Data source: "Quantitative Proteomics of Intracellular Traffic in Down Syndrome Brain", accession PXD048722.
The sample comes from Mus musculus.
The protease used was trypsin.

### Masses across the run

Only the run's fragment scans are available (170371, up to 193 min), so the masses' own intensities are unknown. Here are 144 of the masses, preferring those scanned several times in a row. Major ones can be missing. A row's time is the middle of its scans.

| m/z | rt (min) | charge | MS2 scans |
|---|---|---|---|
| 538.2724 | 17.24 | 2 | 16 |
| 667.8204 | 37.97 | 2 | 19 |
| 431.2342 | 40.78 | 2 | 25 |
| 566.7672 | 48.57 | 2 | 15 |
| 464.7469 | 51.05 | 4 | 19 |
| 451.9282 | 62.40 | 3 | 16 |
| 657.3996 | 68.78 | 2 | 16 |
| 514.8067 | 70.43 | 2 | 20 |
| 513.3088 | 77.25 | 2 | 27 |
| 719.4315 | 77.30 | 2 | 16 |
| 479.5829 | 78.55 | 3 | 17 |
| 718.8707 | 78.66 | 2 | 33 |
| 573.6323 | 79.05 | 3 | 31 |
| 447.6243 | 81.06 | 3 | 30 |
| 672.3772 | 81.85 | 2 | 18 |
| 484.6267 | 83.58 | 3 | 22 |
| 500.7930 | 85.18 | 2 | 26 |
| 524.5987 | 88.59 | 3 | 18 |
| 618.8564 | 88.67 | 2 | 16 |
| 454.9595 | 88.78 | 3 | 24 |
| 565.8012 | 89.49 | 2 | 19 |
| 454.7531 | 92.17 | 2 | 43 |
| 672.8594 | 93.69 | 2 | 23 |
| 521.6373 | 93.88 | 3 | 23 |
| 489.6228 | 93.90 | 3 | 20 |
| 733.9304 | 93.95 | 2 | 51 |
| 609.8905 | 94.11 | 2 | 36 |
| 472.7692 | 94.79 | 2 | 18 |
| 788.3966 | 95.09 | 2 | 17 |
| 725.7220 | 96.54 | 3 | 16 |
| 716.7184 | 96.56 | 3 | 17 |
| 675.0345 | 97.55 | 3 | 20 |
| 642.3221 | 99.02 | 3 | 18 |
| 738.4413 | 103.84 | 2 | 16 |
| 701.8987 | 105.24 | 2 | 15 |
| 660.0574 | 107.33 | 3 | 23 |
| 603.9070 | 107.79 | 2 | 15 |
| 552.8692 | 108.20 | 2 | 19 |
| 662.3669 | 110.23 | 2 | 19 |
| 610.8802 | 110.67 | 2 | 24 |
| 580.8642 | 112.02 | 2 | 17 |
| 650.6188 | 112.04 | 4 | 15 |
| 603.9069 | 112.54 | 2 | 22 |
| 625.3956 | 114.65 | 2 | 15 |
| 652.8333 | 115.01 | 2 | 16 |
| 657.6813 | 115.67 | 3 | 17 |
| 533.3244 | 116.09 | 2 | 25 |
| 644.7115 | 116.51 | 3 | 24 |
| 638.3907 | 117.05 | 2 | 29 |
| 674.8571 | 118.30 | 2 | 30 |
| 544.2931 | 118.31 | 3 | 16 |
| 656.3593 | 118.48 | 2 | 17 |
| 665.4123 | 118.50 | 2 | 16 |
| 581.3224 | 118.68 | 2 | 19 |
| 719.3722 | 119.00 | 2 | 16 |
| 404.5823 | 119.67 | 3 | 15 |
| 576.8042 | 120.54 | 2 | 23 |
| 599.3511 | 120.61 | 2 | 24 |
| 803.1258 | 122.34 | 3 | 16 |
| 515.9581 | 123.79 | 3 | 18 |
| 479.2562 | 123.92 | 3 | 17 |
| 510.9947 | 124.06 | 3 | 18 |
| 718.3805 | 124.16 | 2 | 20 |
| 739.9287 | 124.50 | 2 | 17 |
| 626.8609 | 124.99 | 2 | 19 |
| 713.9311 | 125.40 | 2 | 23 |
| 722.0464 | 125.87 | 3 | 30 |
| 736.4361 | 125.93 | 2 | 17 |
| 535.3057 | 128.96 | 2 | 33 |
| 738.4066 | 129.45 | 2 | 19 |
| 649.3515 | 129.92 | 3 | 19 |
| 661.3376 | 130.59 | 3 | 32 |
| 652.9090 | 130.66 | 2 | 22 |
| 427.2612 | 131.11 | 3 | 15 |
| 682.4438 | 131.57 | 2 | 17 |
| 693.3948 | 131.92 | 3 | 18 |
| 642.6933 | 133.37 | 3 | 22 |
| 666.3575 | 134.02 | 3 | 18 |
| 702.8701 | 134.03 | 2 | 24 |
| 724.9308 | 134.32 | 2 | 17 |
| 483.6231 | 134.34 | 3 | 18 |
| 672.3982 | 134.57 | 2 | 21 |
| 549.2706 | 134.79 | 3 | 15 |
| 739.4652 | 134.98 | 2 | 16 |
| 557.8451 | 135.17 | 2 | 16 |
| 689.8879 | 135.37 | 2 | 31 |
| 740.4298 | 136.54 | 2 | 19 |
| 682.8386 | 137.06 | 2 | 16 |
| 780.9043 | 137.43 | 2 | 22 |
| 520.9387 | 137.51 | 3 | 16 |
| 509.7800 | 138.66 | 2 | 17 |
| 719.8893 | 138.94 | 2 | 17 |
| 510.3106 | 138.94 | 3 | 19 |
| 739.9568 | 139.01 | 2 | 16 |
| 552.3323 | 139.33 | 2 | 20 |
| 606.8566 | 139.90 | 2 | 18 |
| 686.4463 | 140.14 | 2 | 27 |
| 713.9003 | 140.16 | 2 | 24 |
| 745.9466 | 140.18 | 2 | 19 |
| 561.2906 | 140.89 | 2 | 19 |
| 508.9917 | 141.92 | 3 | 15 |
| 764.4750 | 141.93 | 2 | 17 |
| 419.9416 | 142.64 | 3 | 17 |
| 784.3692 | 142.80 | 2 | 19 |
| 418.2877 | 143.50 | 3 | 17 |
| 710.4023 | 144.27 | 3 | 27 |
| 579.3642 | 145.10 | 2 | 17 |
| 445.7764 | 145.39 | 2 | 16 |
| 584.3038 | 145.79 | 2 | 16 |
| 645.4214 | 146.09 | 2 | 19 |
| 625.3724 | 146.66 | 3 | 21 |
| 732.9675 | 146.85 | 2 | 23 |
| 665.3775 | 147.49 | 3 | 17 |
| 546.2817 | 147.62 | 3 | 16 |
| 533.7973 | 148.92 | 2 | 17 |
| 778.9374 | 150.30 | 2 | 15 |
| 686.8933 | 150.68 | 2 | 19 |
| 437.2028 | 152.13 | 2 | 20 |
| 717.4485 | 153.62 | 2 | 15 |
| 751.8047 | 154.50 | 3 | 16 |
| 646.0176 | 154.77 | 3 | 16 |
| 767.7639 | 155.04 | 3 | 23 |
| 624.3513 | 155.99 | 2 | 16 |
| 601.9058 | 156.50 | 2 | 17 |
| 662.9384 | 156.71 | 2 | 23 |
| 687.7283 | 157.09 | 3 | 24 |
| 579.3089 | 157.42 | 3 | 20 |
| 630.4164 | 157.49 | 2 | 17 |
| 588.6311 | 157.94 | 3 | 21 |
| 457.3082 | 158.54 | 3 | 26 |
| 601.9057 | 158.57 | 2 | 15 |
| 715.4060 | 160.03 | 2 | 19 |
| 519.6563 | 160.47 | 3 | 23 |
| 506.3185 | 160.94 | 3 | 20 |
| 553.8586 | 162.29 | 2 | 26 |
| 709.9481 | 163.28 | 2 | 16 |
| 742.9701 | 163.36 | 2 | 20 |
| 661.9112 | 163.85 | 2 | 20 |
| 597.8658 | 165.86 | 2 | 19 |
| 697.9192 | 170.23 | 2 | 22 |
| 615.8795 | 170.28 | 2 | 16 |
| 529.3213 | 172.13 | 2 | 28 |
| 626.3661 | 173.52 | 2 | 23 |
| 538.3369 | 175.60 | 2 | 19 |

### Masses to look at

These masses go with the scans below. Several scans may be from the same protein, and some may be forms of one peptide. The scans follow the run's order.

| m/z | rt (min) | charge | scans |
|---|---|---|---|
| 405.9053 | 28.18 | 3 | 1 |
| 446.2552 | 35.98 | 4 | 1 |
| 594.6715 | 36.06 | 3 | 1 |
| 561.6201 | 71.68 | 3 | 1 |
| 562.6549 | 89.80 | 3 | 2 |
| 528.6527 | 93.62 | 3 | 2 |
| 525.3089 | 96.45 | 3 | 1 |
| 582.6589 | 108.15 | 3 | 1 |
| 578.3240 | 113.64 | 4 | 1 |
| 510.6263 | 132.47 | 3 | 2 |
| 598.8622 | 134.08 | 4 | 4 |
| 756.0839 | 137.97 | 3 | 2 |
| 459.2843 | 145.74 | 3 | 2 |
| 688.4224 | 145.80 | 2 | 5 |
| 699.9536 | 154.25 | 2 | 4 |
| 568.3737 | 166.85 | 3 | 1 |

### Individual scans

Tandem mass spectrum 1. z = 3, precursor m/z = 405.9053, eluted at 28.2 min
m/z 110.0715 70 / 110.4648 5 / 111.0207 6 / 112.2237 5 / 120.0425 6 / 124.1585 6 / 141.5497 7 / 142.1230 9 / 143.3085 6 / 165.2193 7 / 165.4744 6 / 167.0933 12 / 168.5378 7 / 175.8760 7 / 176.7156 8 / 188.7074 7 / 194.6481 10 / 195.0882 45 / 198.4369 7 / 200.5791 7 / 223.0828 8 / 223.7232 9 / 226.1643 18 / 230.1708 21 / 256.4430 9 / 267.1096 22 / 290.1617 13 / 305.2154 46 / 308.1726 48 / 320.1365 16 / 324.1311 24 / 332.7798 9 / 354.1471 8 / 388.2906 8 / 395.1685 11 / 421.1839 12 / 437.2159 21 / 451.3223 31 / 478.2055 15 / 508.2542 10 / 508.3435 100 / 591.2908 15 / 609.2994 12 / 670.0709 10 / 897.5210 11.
Peaks accounted for:
mz,ion
451.3223,y1 +K(tmtpro)
226.1643,y1 2+
508.3435,y2 +G
308.1726,b3 +LGH
437.2159,b4 +E
508.2542,b5 +A
609.2994,b6 +T
290.1617,b3-H2O
591.2908,b6-H2O
167.0933,int GH-CO
195.0882,int GH
267.1096,int HE
324.1311,int GHE
395.1685,int GHEA
110.0715,imm H
305.2154,cleaved tag
Call: LGHEATVGK(tmtpro) [very strong]
Protein: ATP-citrate synthase (Acly, Q91V92)

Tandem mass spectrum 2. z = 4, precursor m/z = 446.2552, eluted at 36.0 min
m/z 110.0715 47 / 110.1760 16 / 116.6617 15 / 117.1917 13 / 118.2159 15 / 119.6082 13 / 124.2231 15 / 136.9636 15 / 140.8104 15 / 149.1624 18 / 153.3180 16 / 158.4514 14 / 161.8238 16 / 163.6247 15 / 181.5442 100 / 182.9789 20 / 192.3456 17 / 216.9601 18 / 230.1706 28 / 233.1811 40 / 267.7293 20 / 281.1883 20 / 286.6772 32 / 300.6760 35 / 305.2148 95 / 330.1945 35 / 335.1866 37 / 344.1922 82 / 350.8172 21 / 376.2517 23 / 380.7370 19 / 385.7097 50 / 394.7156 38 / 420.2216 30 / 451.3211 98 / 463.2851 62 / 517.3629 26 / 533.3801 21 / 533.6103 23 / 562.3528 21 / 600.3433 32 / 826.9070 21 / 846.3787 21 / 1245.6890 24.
Peaks accounted for:
mz,ion
451.3211,y1 +K(tmtpro)
376.2517,b1 +(tmtpro)-A
463.2851,b2 +S
600.3433,b3 +H
300.6760,b3 2+
344.1922,b4 2+ +S
394.7156,b5 2+ +T
562.3528,y2-NH3
335.1866,b4-H2O 2+
385.7097,b5-H2O 2+
110.0715,imm H
305.2148,cleaved tag
Call: (tmtpro)-ASHSTSQLSQK(tmtpro) [very strong]
Protein: WD repeat-containing protein 37 (Wdr37, Q8CBE3)

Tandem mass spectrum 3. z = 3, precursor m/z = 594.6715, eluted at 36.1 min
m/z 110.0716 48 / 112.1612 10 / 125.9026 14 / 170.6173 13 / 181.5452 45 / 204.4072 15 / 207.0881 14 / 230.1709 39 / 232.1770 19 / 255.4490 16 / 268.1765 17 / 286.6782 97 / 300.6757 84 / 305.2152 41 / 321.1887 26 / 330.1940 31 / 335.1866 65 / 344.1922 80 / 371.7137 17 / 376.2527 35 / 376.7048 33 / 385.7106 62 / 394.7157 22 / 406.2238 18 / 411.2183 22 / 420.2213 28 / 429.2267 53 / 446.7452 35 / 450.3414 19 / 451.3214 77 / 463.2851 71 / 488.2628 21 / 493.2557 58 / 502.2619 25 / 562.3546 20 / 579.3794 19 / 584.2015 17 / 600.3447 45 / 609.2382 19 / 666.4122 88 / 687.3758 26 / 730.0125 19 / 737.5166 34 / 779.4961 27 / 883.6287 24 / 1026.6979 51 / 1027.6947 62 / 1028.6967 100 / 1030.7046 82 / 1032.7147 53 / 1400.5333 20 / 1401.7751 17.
The same neutral mass as scan 2, in a different charge state and at about the same time. Shared peaks include that scan's b1, b2, b3, b3 2+, b4 2+, b5 2+ and y1.
Peaks accounted for:
mz,ion
451.3214,y1 +K(tmtpro)
579.3794,y2 +Q
666.4122,y3 +S
779.4961,y4 +L
376.2527,b1 +(tmtpro)-A
463.2851,b2 +S
600.3447,b3 +H
300.6757,b3 2+
687.3758,b4 +S
344.1922,b4 2+
394.7157,b5 2+ +T
502.2619,b7 2+ +SQ
562.3546,y2-NH3
335.1866,b4-H2O 2+
385.7106,b5-H2O 2+
429.2267,b6-H2O 2+
493.2557,b7-H2O 2+
110.0716,imm H
305.2152,cleaved tag
Call: (tmtpro)-ASHSTSQLSQK(tmtpro) [very strong]
Protein: WD repeat-containing protein 37 (Wdr37, Q8CBE3)

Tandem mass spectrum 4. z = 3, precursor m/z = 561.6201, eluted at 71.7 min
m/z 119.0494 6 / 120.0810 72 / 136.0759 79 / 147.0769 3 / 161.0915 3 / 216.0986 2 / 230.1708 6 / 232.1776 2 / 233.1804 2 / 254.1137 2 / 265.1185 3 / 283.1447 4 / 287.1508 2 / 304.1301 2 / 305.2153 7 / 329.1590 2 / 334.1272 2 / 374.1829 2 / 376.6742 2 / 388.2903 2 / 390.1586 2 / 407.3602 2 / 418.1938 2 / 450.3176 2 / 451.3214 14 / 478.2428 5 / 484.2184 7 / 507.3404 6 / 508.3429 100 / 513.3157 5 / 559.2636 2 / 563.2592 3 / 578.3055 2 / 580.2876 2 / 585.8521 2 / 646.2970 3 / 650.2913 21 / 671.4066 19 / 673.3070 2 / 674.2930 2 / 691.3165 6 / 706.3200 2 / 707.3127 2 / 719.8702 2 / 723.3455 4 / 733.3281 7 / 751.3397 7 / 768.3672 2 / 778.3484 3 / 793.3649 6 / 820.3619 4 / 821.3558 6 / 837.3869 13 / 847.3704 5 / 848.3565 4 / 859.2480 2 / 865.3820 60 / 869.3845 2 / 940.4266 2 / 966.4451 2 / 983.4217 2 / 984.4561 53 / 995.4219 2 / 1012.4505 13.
Peaks accounted for:
mz,ion
451.3214,y1 +K(tmtpro)
508.3429,y2 +G
671.4066,y3 +Y
478.2428,b4
650.2913,b6 +GD
751.3397,b7 +T
865.3820,b8 +N
1012.4505,b9 +F
304.1301,b3-H2O
733.3281,b7-H2O
847.3704,b8-H2O
848.3565,b8-NH3
995.4219,b9-NH3
147.0769,a2
723.3455,a7
837.3869,a8
984.4561,a9
216.0986,int TN
329.1590,int RGD
120.0810,imm F
136.0759,imm Y
305.2153,cleaved tag
Call: SSFRGDTNFYGK(tmtpro) [very strong]
Protein: Methylmalonate-semialdehyde/malonate-semialdehyde dehydrogenase [acylating], mitochondrial (Aldh6a1, Q9EQ20)

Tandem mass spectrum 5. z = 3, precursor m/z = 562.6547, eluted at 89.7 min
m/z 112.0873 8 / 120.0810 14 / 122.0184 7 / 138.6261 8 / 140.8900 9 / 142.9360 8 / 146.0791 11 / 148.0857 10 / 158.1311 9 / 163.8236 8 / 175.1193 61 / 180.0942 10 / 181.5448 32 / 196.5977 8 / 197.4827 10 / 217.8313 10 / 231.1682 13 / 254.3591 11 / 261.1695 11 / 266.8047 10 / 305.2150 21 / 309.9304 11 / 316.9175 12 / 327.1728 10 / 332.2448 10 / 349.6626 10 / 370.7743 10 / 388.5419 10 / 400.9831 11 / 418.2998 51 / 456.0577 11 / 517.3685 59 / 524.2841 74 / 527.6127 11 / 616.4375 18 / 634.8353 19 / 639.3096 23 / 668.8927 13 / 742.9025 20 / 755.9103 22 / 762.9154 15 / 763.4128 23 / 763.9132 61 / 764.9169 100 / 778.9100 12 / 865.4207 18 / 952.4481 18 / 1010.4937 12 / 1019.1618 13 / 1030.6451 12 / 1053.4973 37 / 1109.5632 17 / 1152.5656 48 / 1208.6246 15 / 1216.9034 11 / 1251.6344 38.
Peaks accounted for:
mz,ion
175.1193,y1 +R
524.2841,y4 +TTF
639.3096,y5 +D
634.8353,y11 2+
418.2998,b1 +(tmtpro)-L
517.3685,b2 +V
616.4375,b3 +V
865.4207,y7-NH3
952.4481,y8-NH3
1053.4973,y9-NH3
1152.5656,y10-NH3
1251.6344,y11-NH3
112.0873,imm R-NH3
120.0810,imm F
305.2150,cleaved tag
Call: (tmtpro)-LVVTSSRDTTFR [very strong]
Protein: WD repeat-containing protein 37 (Wdr37, Q8CBE3)

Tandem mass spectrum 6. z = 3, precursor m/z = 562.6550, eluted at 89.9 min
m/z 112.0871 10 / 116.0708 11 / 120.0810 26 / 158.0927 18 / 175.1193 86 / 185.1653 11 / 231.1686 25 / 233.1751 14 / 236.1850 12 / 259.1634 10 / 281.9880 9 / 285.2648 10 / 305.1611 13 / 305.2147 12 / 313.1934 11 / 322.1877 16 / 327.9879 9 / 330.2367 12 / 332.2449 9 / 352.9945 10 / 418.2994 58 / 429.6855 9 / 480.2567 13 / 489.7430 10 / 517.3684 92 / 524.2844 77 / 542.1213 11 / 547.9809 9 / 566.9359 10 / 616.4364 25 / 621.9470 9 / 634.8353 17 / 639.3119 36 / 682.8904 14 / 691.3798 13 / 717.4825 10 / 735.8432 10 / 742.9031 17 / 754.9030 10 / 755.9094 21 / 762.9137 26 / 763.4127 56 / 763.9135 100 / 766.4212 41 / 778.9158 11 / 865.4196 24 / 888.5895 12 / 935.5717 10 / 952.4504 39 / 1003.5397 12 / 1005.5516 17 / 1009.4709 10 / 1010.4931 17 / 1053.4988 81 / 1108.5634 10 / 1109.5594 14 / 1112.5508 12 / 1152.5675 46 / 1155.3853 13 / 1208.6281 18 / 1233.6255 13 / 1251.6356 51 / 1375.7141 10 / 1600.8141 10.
The same precursor as scan 5 and at about the same time. The peaks in common include that scan's b1, b2, b3, y1, y4, y5 and y11 2+.
Peaks accounted for:
mz,ion
175.1193,y1 +R
322.1877,y2 +F
524.2844,y4 +TT
639.3119,y5 +D
634.8353,y11 2+
418.2994,b1 +(tmtpro)-L
517.3684,b2 +V
616.4364,b3 +V
717.4825,b4 +T
682.8904,b10 2+
158.0927,y1-NH3
305.1611,y2-NH3
865.4196,y7-NH3
952.4504,y8-NH3
1053.4988,y9-NH3
1152.5675,y10-NH3
1251.6356,y11-NH3
112.0871,imm R-NH3
120.0810,imm F
305.2147,cleaved tag
Call: (tmtpro)-LVVTSSRDTTFR [very strong]
Protein: WD repeat-containing protein 37 (Wdr37, Q8CBE3)

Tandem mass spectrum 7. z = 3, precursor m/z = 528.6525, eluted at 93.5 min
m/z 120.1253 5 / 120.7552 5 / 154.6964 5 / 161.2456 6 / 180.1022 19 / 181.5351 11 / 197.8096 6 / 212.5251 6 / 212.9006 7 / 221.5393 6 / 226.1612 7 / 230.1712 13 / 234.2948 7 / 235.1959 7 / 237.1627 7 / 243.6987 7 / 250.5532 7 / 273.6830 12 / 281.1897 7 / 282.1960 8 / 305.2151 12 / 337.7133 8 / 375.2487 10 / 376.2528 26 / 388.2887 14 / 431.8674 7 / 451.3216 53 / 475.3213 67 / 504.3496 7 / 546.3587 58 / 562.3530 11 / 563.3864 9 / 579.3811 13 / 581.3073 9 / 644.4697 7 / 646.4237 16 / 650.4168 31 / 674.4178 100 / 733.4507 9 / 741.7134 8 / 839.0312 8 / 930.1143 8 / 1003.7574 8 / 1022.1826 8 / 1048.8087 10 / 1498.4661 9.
Peaks accounted for:
mz,ion
451.3216,y1 +K(tmtpro)
226.1612,y1 2+
579.3811,y2 +Q
650.4168,y3 +A
376.2528,b1 +(tmtpro)-A
475.3213,b2 +V
546.3587,b3 +A
674.4178,b4 +Q
562.3530,y2-NH3
733.4507,y4-CH4SO
646.4237,a4
305.2151,cleaved tag
Call: (tmtpro)-AVAQLM(ox)AQK(tmtpro) [very strong]
Protein: 3-oxoacyl-[acyl-carrier-protein] reductase (Cbr4, Q91VT4)

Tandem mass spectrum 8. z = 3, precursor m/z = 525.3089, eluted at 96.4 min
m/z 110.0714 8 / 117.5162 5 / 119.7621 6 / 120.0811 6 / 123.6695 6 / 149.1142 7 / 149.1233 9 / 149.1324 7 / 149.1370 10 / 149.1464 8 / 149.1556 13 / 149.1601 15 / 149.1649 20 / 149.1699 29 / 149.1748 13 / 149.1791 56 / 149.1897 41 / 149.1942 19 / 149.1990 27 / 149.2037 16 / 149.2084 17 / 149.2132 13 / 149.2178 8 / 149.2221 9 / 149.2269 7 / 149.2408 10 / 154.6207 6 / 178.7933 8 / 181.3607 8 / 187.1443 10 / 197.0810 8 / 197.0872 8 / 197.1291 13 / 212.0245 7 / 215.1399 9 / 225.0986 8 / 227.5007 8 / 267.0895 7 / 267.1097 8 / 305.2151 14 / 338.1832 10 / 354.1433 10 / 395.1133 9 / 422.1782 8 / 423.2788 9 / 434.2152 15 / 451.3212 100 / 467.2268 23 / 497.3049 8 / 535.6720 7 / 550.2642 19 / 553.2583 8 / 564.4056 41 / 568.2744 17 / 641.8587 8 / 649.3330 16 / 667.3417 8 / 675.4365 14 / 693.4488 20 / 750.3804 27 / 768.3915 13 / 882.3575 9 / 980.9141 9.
Peaks accounted for:
mz,ion
451.3212,y1 +K(tmtpro)
564.4056,y2 +L
693.4488,y3 +E
338.1832,b3 +LSH
467.2268,b4 +E
568.2744,b5 +T
667.3417,b6 +V
768.3915,b7 +T
675.4365,y3-H2O
550.2642,b5-H2O
649.3330,b6-H2O
750.3804,b7-H2O
354.1433,int SHE
110.0714,imm H
305.2151,cleaved tag
Call: LSHETVTIELK(tmtpro) [very strong]
Protein: Small nuclear ribonucleoprotein Sm D1 (Snrpd1, P62315)

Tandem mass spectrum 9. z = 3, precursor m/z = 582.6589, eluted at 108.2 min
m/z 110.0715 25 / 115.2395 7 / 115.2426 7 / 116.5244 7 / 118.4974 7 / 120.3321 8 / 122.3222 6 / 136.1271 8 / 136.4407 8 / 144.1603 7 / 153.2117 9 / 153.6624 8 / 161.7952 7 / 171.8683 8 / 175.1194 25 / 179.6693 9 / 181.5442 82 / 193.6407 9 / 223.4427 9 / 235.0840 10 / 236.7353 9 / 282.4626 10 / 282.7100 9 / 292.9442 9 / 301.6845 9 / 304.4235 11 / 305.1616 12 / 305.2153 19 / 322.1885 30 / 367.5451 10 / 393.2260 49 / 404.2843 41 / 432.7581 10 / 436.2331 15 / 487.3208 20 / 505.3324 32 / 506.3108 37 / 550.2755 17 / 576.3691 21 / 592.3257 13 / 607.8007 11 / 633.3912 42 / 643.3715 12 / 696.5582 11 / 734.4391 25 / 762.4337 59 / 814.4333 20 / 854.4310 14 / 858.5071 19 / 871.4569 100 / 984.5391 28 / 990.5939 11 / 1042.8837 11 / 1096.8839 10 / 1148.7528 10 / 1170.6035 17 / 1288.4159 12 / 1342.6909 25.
Peaks accounted for:
mz,ion
175.1194,y1 +R
322.1885,y2 +F
393.2260,y3 +A
506.3108,y4 +L
643.3715,y5 +H
814.4333,y7 +GN
871.4569,y8 +G
436.2331,y8 2+
984.5391,y9 +L
1170.6035,y11 +GE
1342.6909,y13 +TA
404.2843,b1 +(tmtpro)-V
505.3324,b2 +T
576.3691,b3 +A
633.3912,b4 +G
762.4337,b5 +E
305.1616,y2-NH3
854.4310,y8-NH3
487.3208,b2-H2O
734.4391,a5
110.0715,imm H
305.2153,cleaved tag
Call: (tmtpro)-VTAGELGGNHLAFR [very strong]
Protein: 3-oxoacyl-[acyl-carrier-protein] reductase (Cbr4, Q91VT4)

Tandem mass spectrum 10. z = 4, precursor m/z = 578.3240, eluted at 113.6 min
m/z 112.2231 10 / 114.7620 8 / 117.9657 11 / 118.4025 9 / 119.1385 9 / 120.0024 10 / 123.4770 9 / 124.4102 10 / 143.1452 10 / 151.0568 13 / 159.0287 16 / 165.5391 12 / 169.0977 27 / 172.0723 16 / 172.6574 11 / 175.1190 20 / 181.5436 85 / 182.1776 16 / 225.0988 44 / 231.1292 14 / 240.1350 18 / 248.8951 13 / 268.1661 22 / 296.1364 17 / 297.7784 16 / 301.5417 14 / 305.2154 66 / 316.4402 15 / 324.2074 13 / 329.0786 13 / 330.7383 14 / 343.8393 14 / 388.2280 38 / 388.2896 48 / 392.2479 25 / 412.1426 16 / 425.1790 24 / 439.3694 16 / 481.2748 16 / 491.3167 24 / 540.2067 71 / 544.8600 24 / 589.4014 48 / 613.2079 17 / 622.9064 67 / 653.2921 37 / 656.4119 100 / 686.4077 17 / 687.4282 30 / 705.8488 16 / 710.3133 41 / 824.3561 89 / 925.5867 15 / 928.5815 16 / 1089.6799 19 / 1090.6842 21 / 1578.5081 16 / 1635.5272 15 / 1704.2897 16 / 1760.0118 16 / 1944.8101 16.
Peaks accounted for:
mz,ion
175.1190,y1 +R
656.4119,y6
544.8600,y7 2+ +K(tmtpro)
622.9064,y9 2+ +GV
687.4282,y10 2+ +E
225.0988,b2 +SH
296.1364,b3 +A
425.1790,b4 +E
540.2067,b5 +D
653.2921,b6 +L
710.3133,b7 +G
824.3561,b8 +N
268.1661,int PAV
589.4014,int GVK(tmtpro)
305.2154,cleaved tag
Call: SHAEDLGNLEGVK(tmtpro)PAVLTR [very strong]
Protein: Band 3 anion transport protein (Slc4a1, P04919)

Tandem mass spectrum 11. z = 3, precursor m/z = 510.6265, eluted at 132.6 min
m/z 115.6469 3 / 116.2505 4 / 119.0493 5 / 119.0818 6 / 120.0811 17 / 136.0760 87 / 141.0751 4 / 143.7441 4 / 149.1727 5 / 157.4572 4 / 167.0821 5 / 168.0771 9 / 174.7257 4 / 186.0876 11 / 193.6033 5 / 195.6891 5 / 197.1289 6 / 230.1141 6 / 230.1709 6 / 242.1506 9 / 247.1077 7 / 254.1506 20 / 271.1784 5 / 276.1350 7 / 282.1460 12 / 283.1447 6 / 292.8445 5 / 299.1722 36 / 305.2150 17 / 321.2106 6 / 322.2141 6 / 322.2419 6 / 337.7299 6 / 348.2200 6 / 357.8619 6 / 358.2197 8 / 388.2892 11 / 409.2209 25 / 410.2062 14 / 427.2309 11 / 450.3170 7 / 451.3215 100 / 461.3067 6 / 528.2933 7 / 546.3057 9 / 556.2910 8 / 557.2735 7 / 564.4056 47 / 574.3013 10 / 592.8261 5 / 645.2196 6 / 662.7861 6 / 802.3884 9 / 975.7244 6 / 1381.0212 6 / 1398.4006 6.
Peaks accounted for:
mz,ion
451.3215,y1 +K(tmtpro)
564.4056,y2 +L
186.0876,b2 +QG
299.1722,b3 +I
427.2309,b4 +Q
574.3013,b5 +F
168.0771,b2-H2O
282.1460,b3-NH3
409.2209,b4-H2O
410.2062,b4-NH3
556.2910,b5-H2O
557.2735,b5-NH3
271.1784,a3
546.3057,a5
230.1141,int TQ
242.1506,int IQ
276.1350,int QF
120.0811,imm F
136.0760,imm Y
305.2150,cleaved tag
Call: QGIQFYTQLK(tmtpro) [very strong]
Protein: Methylmalonate-semialdehyde/malonate-semialdehyde dehydrogenase [acylating], mitochondrial (Aldh6a1, Q9EQ20)

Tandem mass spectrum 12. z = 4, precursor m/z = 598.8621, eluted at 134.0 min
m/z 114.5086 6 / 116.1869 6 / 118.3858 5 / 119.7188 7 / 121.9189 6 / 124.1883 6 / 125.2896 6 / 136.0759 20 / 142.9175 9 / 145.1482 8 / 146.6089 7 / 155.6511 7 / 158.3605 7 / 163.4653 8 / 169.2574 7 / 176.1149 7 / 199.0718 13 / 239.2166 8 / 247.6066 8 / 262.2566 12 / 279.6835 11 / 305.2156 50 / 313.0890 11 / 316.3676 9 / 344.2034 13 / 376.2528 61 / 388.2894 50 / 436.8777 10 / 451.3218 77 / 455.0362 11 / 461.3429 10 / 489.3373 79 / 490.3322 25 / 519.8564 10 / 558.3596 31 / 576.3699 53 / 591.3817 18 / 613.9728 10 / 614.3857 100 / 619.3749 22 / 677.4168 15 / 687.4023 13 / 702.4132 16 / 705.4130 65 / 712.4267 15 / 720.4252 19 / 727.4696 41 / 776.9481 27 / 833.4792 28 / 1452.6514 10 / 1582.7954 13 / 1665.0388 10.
Peaks accounted for:
mz,ion
451.3218,y1 +K(tmtpro)
614.3857,y2 +Y
727.4696,y3 +L
376.2528,b1 +(tmtpro)-A
489.3373,b2 +I
576.3699,b3 +S
705.4130,b4 +E
833.4792,b5 +Q
712.4267,b8 2+ +TGK(tmtpro)
776.9481,b9 2+ +E
558.3596,b3-H2O
687.4023,b4-H2O
461.3429,a2
677.4168,a4
490.3322,int GK(tmtpro)
591.3817,int TGK(tmtpro)
619.3749,int GK(tmtpro)E
720.4252,int TGK(tmtpro)E
136.0759,imm Y
305.2156,cleaved tag
Call: (tmtpro)-AISEQTGK(tmtpro)ELLYK(tmtpro) [very strong]
Protein: ATP-citrate synthase (Acly, Q91V92)

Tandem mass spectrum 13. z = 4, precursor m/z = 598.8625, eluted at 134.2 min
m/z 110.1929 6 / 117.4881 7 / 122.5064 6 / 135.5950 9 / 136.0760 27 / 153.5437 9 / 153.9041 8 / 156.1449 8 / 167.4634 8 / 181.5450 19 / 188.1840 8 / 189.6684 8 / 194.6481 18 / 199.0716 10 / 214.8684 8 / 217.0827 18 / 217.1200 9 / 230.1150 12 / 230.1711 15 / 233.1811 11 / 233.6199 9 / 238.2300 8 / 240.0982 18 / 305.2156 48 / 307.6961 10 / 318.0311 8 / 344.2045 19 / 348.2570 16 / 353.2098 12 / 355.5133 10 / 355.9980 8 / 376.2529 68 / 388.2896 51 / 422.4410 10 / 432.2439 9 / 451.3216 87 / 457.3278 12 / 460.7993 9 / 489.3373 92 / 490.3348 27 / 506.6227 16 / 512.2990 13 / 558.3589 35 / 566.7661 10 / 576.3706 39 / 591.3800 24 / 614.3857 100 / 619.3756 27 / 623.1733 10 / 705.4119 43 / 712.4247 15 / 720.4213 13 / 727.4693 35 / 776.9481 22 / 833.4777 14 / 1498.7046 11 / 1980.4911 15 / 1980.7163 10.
Same precursor as scan 12 and at about the same time. Recurring here: that scan's b3, b4, b5, b8 2+, b9 2+, y1, y2 and y3.
Peaks accounted for:
mz,ion
451.3216,y1 +K(tmtpro)
614.3857,y2 +Y
307.6961,y2 2+
727.4693,y3 +L
376.2529,b1 +(tmtpro)-A
489.3373,b2 +I
576.3706,b3 +S
705.4119,b4 +E
833.4777,b5 +Q
712.4247,b8 2+ +TGK(tmtpro)
776.9481,b9 2+ +E
558.3589,b3-H2O
348.2570,a1
199.0716,int SE-H2O
217.0827,int SE
230.1150,int QT
490.3348,int GK(tmtpro)
591.3800,int TGK(tmtpro)
619.3756,int GK(tmtpro)E
720.4213,int TGK(tmtpro)E
136.0760,imm Y
305.2156,cleaved tag
Call: (tmtpro)-AISEQTGK(tmtpro)ELLYK(tmtpro) [very strong]
Protein: ATP-citrate synthase (Acly, Q91V92)

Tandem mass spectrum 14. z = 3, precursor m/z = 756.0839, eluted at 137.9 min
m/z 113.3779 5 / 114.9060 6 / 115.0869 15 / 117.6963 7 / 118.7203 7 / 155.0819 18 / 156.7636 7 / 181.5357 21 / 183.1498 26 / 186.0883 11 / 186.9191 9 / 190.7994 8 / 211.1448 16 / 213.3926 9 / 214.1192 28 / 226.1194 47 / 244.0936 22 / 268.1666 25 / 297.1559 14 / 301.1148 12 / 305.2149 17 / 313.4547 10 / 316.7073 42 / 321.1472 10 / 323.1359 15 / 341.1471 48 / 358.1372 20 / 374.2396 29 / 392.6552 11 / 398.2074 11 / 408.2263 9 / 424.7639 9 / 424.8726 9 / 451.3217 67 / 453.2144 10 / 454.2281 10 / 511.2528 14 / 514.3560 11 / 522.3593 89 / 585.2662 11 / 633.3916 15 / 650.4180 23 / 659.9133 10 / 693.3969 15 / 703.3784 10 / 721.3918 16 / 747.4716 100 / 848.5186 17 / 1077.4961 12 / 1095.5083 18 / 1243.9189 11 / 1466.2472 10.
Peaks accounted for:
mz,ion
451.3217,y1 +K(tmtpro)
522.3593,y2 +A
650.4180,y3 +Q
747.4716,y4 +P
374.2396,y4 2+
848.5186,y5 +T
424.7639,y5 2+
214.1192,b2 +VN
585.2662,b6
1095.5083,b12
633.3916,y3-NH3
1077.4961,b12-H2O
155.0819,int PG
183.1498,int PL-CO
186.0883,int NA
211.1448,int PL
226.1194,int QP
244.0936,int DQ
268.1666,int LGP
297.1559,int PQA
301.1148,int GDQ
341.1471,int DQP
358.1372,int NAGD
398.2074,int TPQA
454.2281,int PGADL
511.2528,int PGADLG
305.2149,cleaved tag
Call: VNAGDQPGADLGPLITPQAK(tmtpro) [strong]
Protein: Methylmalonate-semialdehyde/malonate-semialdehyde dehydrogenase [acylating], mitochondrial (Aldh6a1, Q9EQ20)

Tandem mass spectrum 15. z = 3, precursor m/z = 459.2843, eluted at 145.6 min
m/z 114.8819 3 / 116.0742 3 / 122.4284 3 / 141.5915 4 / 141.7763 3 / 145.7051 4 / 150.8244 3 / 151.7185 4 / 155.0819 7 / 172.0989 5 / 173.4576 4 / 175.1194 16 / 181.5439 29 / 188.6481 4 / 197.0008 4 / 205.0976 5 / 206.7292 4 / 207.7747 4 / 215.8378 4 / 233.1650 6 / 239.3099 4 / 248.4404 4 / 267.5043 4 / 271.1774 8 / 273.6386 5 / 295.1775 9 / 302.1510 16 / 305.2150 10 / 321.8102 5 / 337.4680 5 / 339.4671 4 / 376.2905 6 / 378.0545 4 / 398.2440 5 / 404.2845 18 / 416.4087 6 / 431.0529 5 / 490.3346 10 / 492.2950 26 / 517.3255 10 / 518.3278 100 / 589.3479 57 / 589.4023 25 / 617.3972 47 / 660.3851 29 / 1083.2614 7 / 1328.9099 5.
Peaks accounted for:
mz,ion
175.1194,y1 +R
492.2950,y4 +GFI
589.3479,y5 +P
295.1775,y5 2+
660.3851,y6 +A
404.2845,b1 +(tmtpro)-V
518.3278,b2 +N
617.3972,b3 +V
271.1774,y2-NH3
376.2905,a1
490.3346,a2
589.4023,a3
155.0819,int PG
205.0976,int GF
302.1510,int PGF
305.2150,cleaved tag
Call: (tmtpro)-VNVVAPGFIR [very strong]
Protein: 3-oxoacyl-[acyl-carrier-protein] reductase (Cbr4, Q91VT4)

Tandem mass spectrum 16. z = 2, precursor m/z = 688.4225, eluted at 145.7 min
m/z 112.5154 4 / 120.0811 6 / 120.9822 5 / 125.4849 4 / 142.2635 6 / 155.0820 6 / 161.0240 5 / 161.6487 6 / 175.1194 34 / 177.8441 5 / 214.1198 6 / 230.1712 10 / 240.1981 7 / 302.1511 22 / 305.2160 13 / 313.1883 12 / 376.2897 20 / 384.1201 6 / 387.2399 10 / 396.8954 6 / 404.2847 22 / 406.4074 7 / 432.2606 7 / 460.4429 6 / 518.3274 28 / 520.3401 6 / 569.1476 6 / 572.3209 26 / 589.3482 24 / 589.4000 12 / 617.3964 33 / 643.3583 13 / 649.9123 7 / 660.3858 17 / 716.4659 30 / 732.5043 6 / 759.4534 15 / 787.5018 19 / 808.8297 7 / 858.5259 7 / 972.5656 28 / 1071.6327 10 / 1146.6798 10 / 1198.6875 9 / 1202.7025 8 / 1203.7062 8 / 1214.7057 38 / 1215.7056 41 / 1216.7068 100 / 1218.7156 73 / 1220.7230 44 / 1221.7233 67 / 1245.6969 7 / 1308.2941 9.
The same neutral mass as scan 15, in a different charge state and at about the same time. The peaks in common include that scan's b1, b2, b3, y1, y5 and y6.
Peaks accounted for:
mz,ion
175.1194,y1 +R
589.3482,y5
660.3858,y6 +A
759.4534,y7 +V
858.5259,y8 +V
972.5656,y9 +N
404.2847,b1 +(tmtpro)-V
518.3274,b2 +N
617.3964,b3 +V
716.4659,b4 +V
787.5018,b5 +A
572.3209,y5-NH3
643.3583,y6-NH3
376.2897,a1
589.4000,a3
302.1511,int PGF
313.1883,int NVV
120.0811,imm F
305.2160,cleaved tag
Call: (tmtpro)-VNVVAPGFIR [very strong]
Protein: 3-oxoacyl-[acyl-carrier-protein] reductase (Cbr4, Q91VT4)

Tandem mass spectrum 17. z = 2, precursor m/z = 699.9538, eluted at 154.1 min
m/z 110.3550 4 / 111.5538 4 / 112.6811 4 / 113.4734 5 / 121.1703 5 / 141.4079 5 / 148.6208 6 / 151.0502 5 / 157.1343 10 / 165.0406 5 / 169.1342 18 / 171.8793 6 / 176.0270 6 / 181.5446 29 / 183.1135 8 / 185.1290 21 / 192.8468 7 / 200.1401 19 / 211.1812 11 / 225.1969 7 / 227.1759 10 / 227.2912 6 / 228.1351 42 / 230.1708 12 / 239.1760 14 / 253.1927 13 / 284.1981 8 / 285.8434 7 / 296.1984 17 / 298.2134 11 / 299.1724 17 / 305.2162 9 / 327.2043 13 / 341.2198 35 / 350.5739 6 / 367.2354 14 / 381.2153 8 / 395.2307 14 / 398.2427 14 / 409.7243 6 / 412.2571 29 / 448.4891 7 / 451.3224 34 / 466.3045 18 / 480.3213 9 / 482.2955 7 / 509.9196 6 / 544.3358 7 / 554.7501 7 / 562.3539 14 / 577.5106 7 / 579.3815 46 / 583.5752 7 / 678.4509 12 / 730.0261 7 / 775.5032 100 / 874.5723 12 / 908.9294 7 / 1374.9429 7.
Peaks accounted for:
mz,ion
451.3224,y1 +K(tmtpro)
579.3815,y2 +Q
678.4509,y3 +V
775.5032,y4 +P
874.5723,y5 +V
185.1290,b2 +AL
298.2134,b3 +L
412.2571,b4 +N
562.3539,y2-NH3
395.2307,b4-NH3
157.1343,a2
296.1984,int VPV
327.2043,int NLV
341.2198,int LLN
305.2162,cleaved tag
Call: ALLNLVPVQK(tmtpro) [very strong]
Protein: Band 3 anion transport protein (Slc4a1, P04919)

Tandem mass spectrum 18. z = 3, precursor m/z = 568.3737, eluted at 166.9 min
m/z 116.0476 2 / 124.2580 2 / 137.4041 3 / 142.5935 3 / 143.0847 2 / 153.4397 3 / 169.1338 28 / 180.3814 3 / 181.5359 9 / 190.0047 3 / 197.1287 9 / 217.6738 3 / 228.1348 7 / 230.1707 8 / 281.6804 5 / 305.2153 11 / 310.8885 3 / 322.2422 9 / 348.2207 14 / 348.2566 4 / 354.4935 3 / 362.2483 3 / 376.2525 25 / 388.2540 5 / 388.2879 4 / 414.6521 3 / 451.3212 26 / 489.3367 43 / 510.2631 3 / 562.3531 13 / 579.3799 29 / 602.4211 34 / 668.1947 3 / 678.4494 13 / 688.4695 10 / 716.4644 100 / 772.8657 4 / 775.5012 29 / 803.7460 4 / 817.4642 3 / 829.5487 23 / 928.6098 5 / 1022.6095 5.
Compared with scan 17, this peptide measures about 304.21 Da heavier. Recurring here: scan 17's y1, y2, y3 and y4. Moved by the same mass: scan 17's b2 to 489.3367, b3 to 602.4211, b4 to 716.4644.
Peaks accounted for:
mz,ion
451.3212,y1 +K(tmtpro)
579.3799,y2 +Q
678.4494,y3 +V
775.5012,y4 +P
388.2540,y4 2+
376.2525,b1 +(tmtpro)-A
489.3367,b2 +L
602.4211,b3 +L
716.4644,b4 +N
829.5487,b5 +L
928.6098,b6 +V
562.3531,y2-NH3
281.6804,y2-NH3 2+
348.2566,a1
688.4695,a4
169.1338,int VP-CO
197.1287,int VP
228.1348,int LN
305.2153,cleaved tag
Call: (tmtpro)-ALLNLVPVQK(tmtpro) [very strong]
Protein: Band 3 anion transport protein (Slc4a1, P04919)

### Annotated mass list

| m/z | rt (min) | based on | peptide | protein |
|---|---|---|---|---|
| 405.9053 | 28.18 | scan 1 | LGHEATVGK(tmtpro) | Acly |
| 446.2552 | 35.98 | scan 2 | (tmtpro)-ASHSTSQLSQK(tmtpro) | Wdr37 |
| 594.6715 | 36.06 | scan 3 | (tmtpro)-ASHSTSQLSQK(tmtpro) | Wdr37 |
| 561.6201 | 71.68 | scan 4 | SSFRGDTNFYGK(tmtpro) | Aldh6a1 |
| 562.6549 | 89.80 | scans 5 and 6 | (tmtpro)-LVVTSSRDTTFR | Wdr37 |
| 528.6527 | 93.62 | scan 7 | (tmtpro)-AVAQLM(ox)AQK(tmtpro) | Cbr4 |
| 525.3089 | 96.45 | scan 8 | LSHETVTIELK(tmtpro) | Snrpd1 |
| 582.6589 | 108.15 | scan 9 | (tmtpro)-VTAGELGGNHLAFR | Cbr4 |
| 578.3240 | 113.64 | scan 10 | SHAEDLGNLEGVK(tmtpro)PAVLTR | Slc4a1 |
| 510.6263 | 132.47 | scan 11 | QGIQFYTQLK(tmtpro) | Aldh6a1 |
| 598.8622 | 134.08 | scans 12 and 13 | (tmtpro)-AISEQTGK(tmtpro)ELLYK(tmtpro) | Acly |
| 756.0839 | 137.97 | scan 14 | VNAGDQPGADLGPLITPQAK(tmtpro) | Aldh6a1 |
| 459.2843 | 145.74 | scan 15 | (tmtpro)-VNVVAPGFIR | Cbr4 |
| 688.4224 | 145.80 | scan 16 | (tmtpro)-VNVVAPGFIR | Cbr4 |
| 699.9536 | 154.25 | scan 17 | ALLNLVPVQK(tmtpro) | Slc4a1 |
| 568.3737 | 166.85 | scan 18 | (tmtpro)-ALLNLVPVQK(tmtpro) | Slc4a1 |

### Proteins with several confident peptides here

- Scans 1, 12 and 13: 2 peptides of ATP-citrate synthase (Acly, Q91V92). These scans cover residues 5-17 and 89-97 of its 1091 residues.
- Scans 2, 3, 5 and 6: 2 peptides of WD repeat-containing protein 37 (Wdr37, Q8CBE3). These scans cover residues 111-121 and 339-350 of its 496 residues.
- Scans 4, 11 and 14: 3 peptides of Methylmalonate-semialdehyde/malonate-semialdehyde dehydrogenase [acylating], mitochondrial (Aldh6a1, Q9EQ20). These scans cover residues 345-364 and 489-510 of its 535 residues.
- Scans 7, 9, 15 and 16: 3 peptides of 3-oxoacyl-[acyl-carrier-protein] reductase (Cbr4, Q91VT4). These scans cover residues 17-25, 41-54 and 172-181 of its 236 residues.
- Scans 10, 17 and 18: 2 peptides of Band 3 anion transport protein (Slc4a1, P04919). These scans cover residues 176-194 and 344-353 of its 929 residues.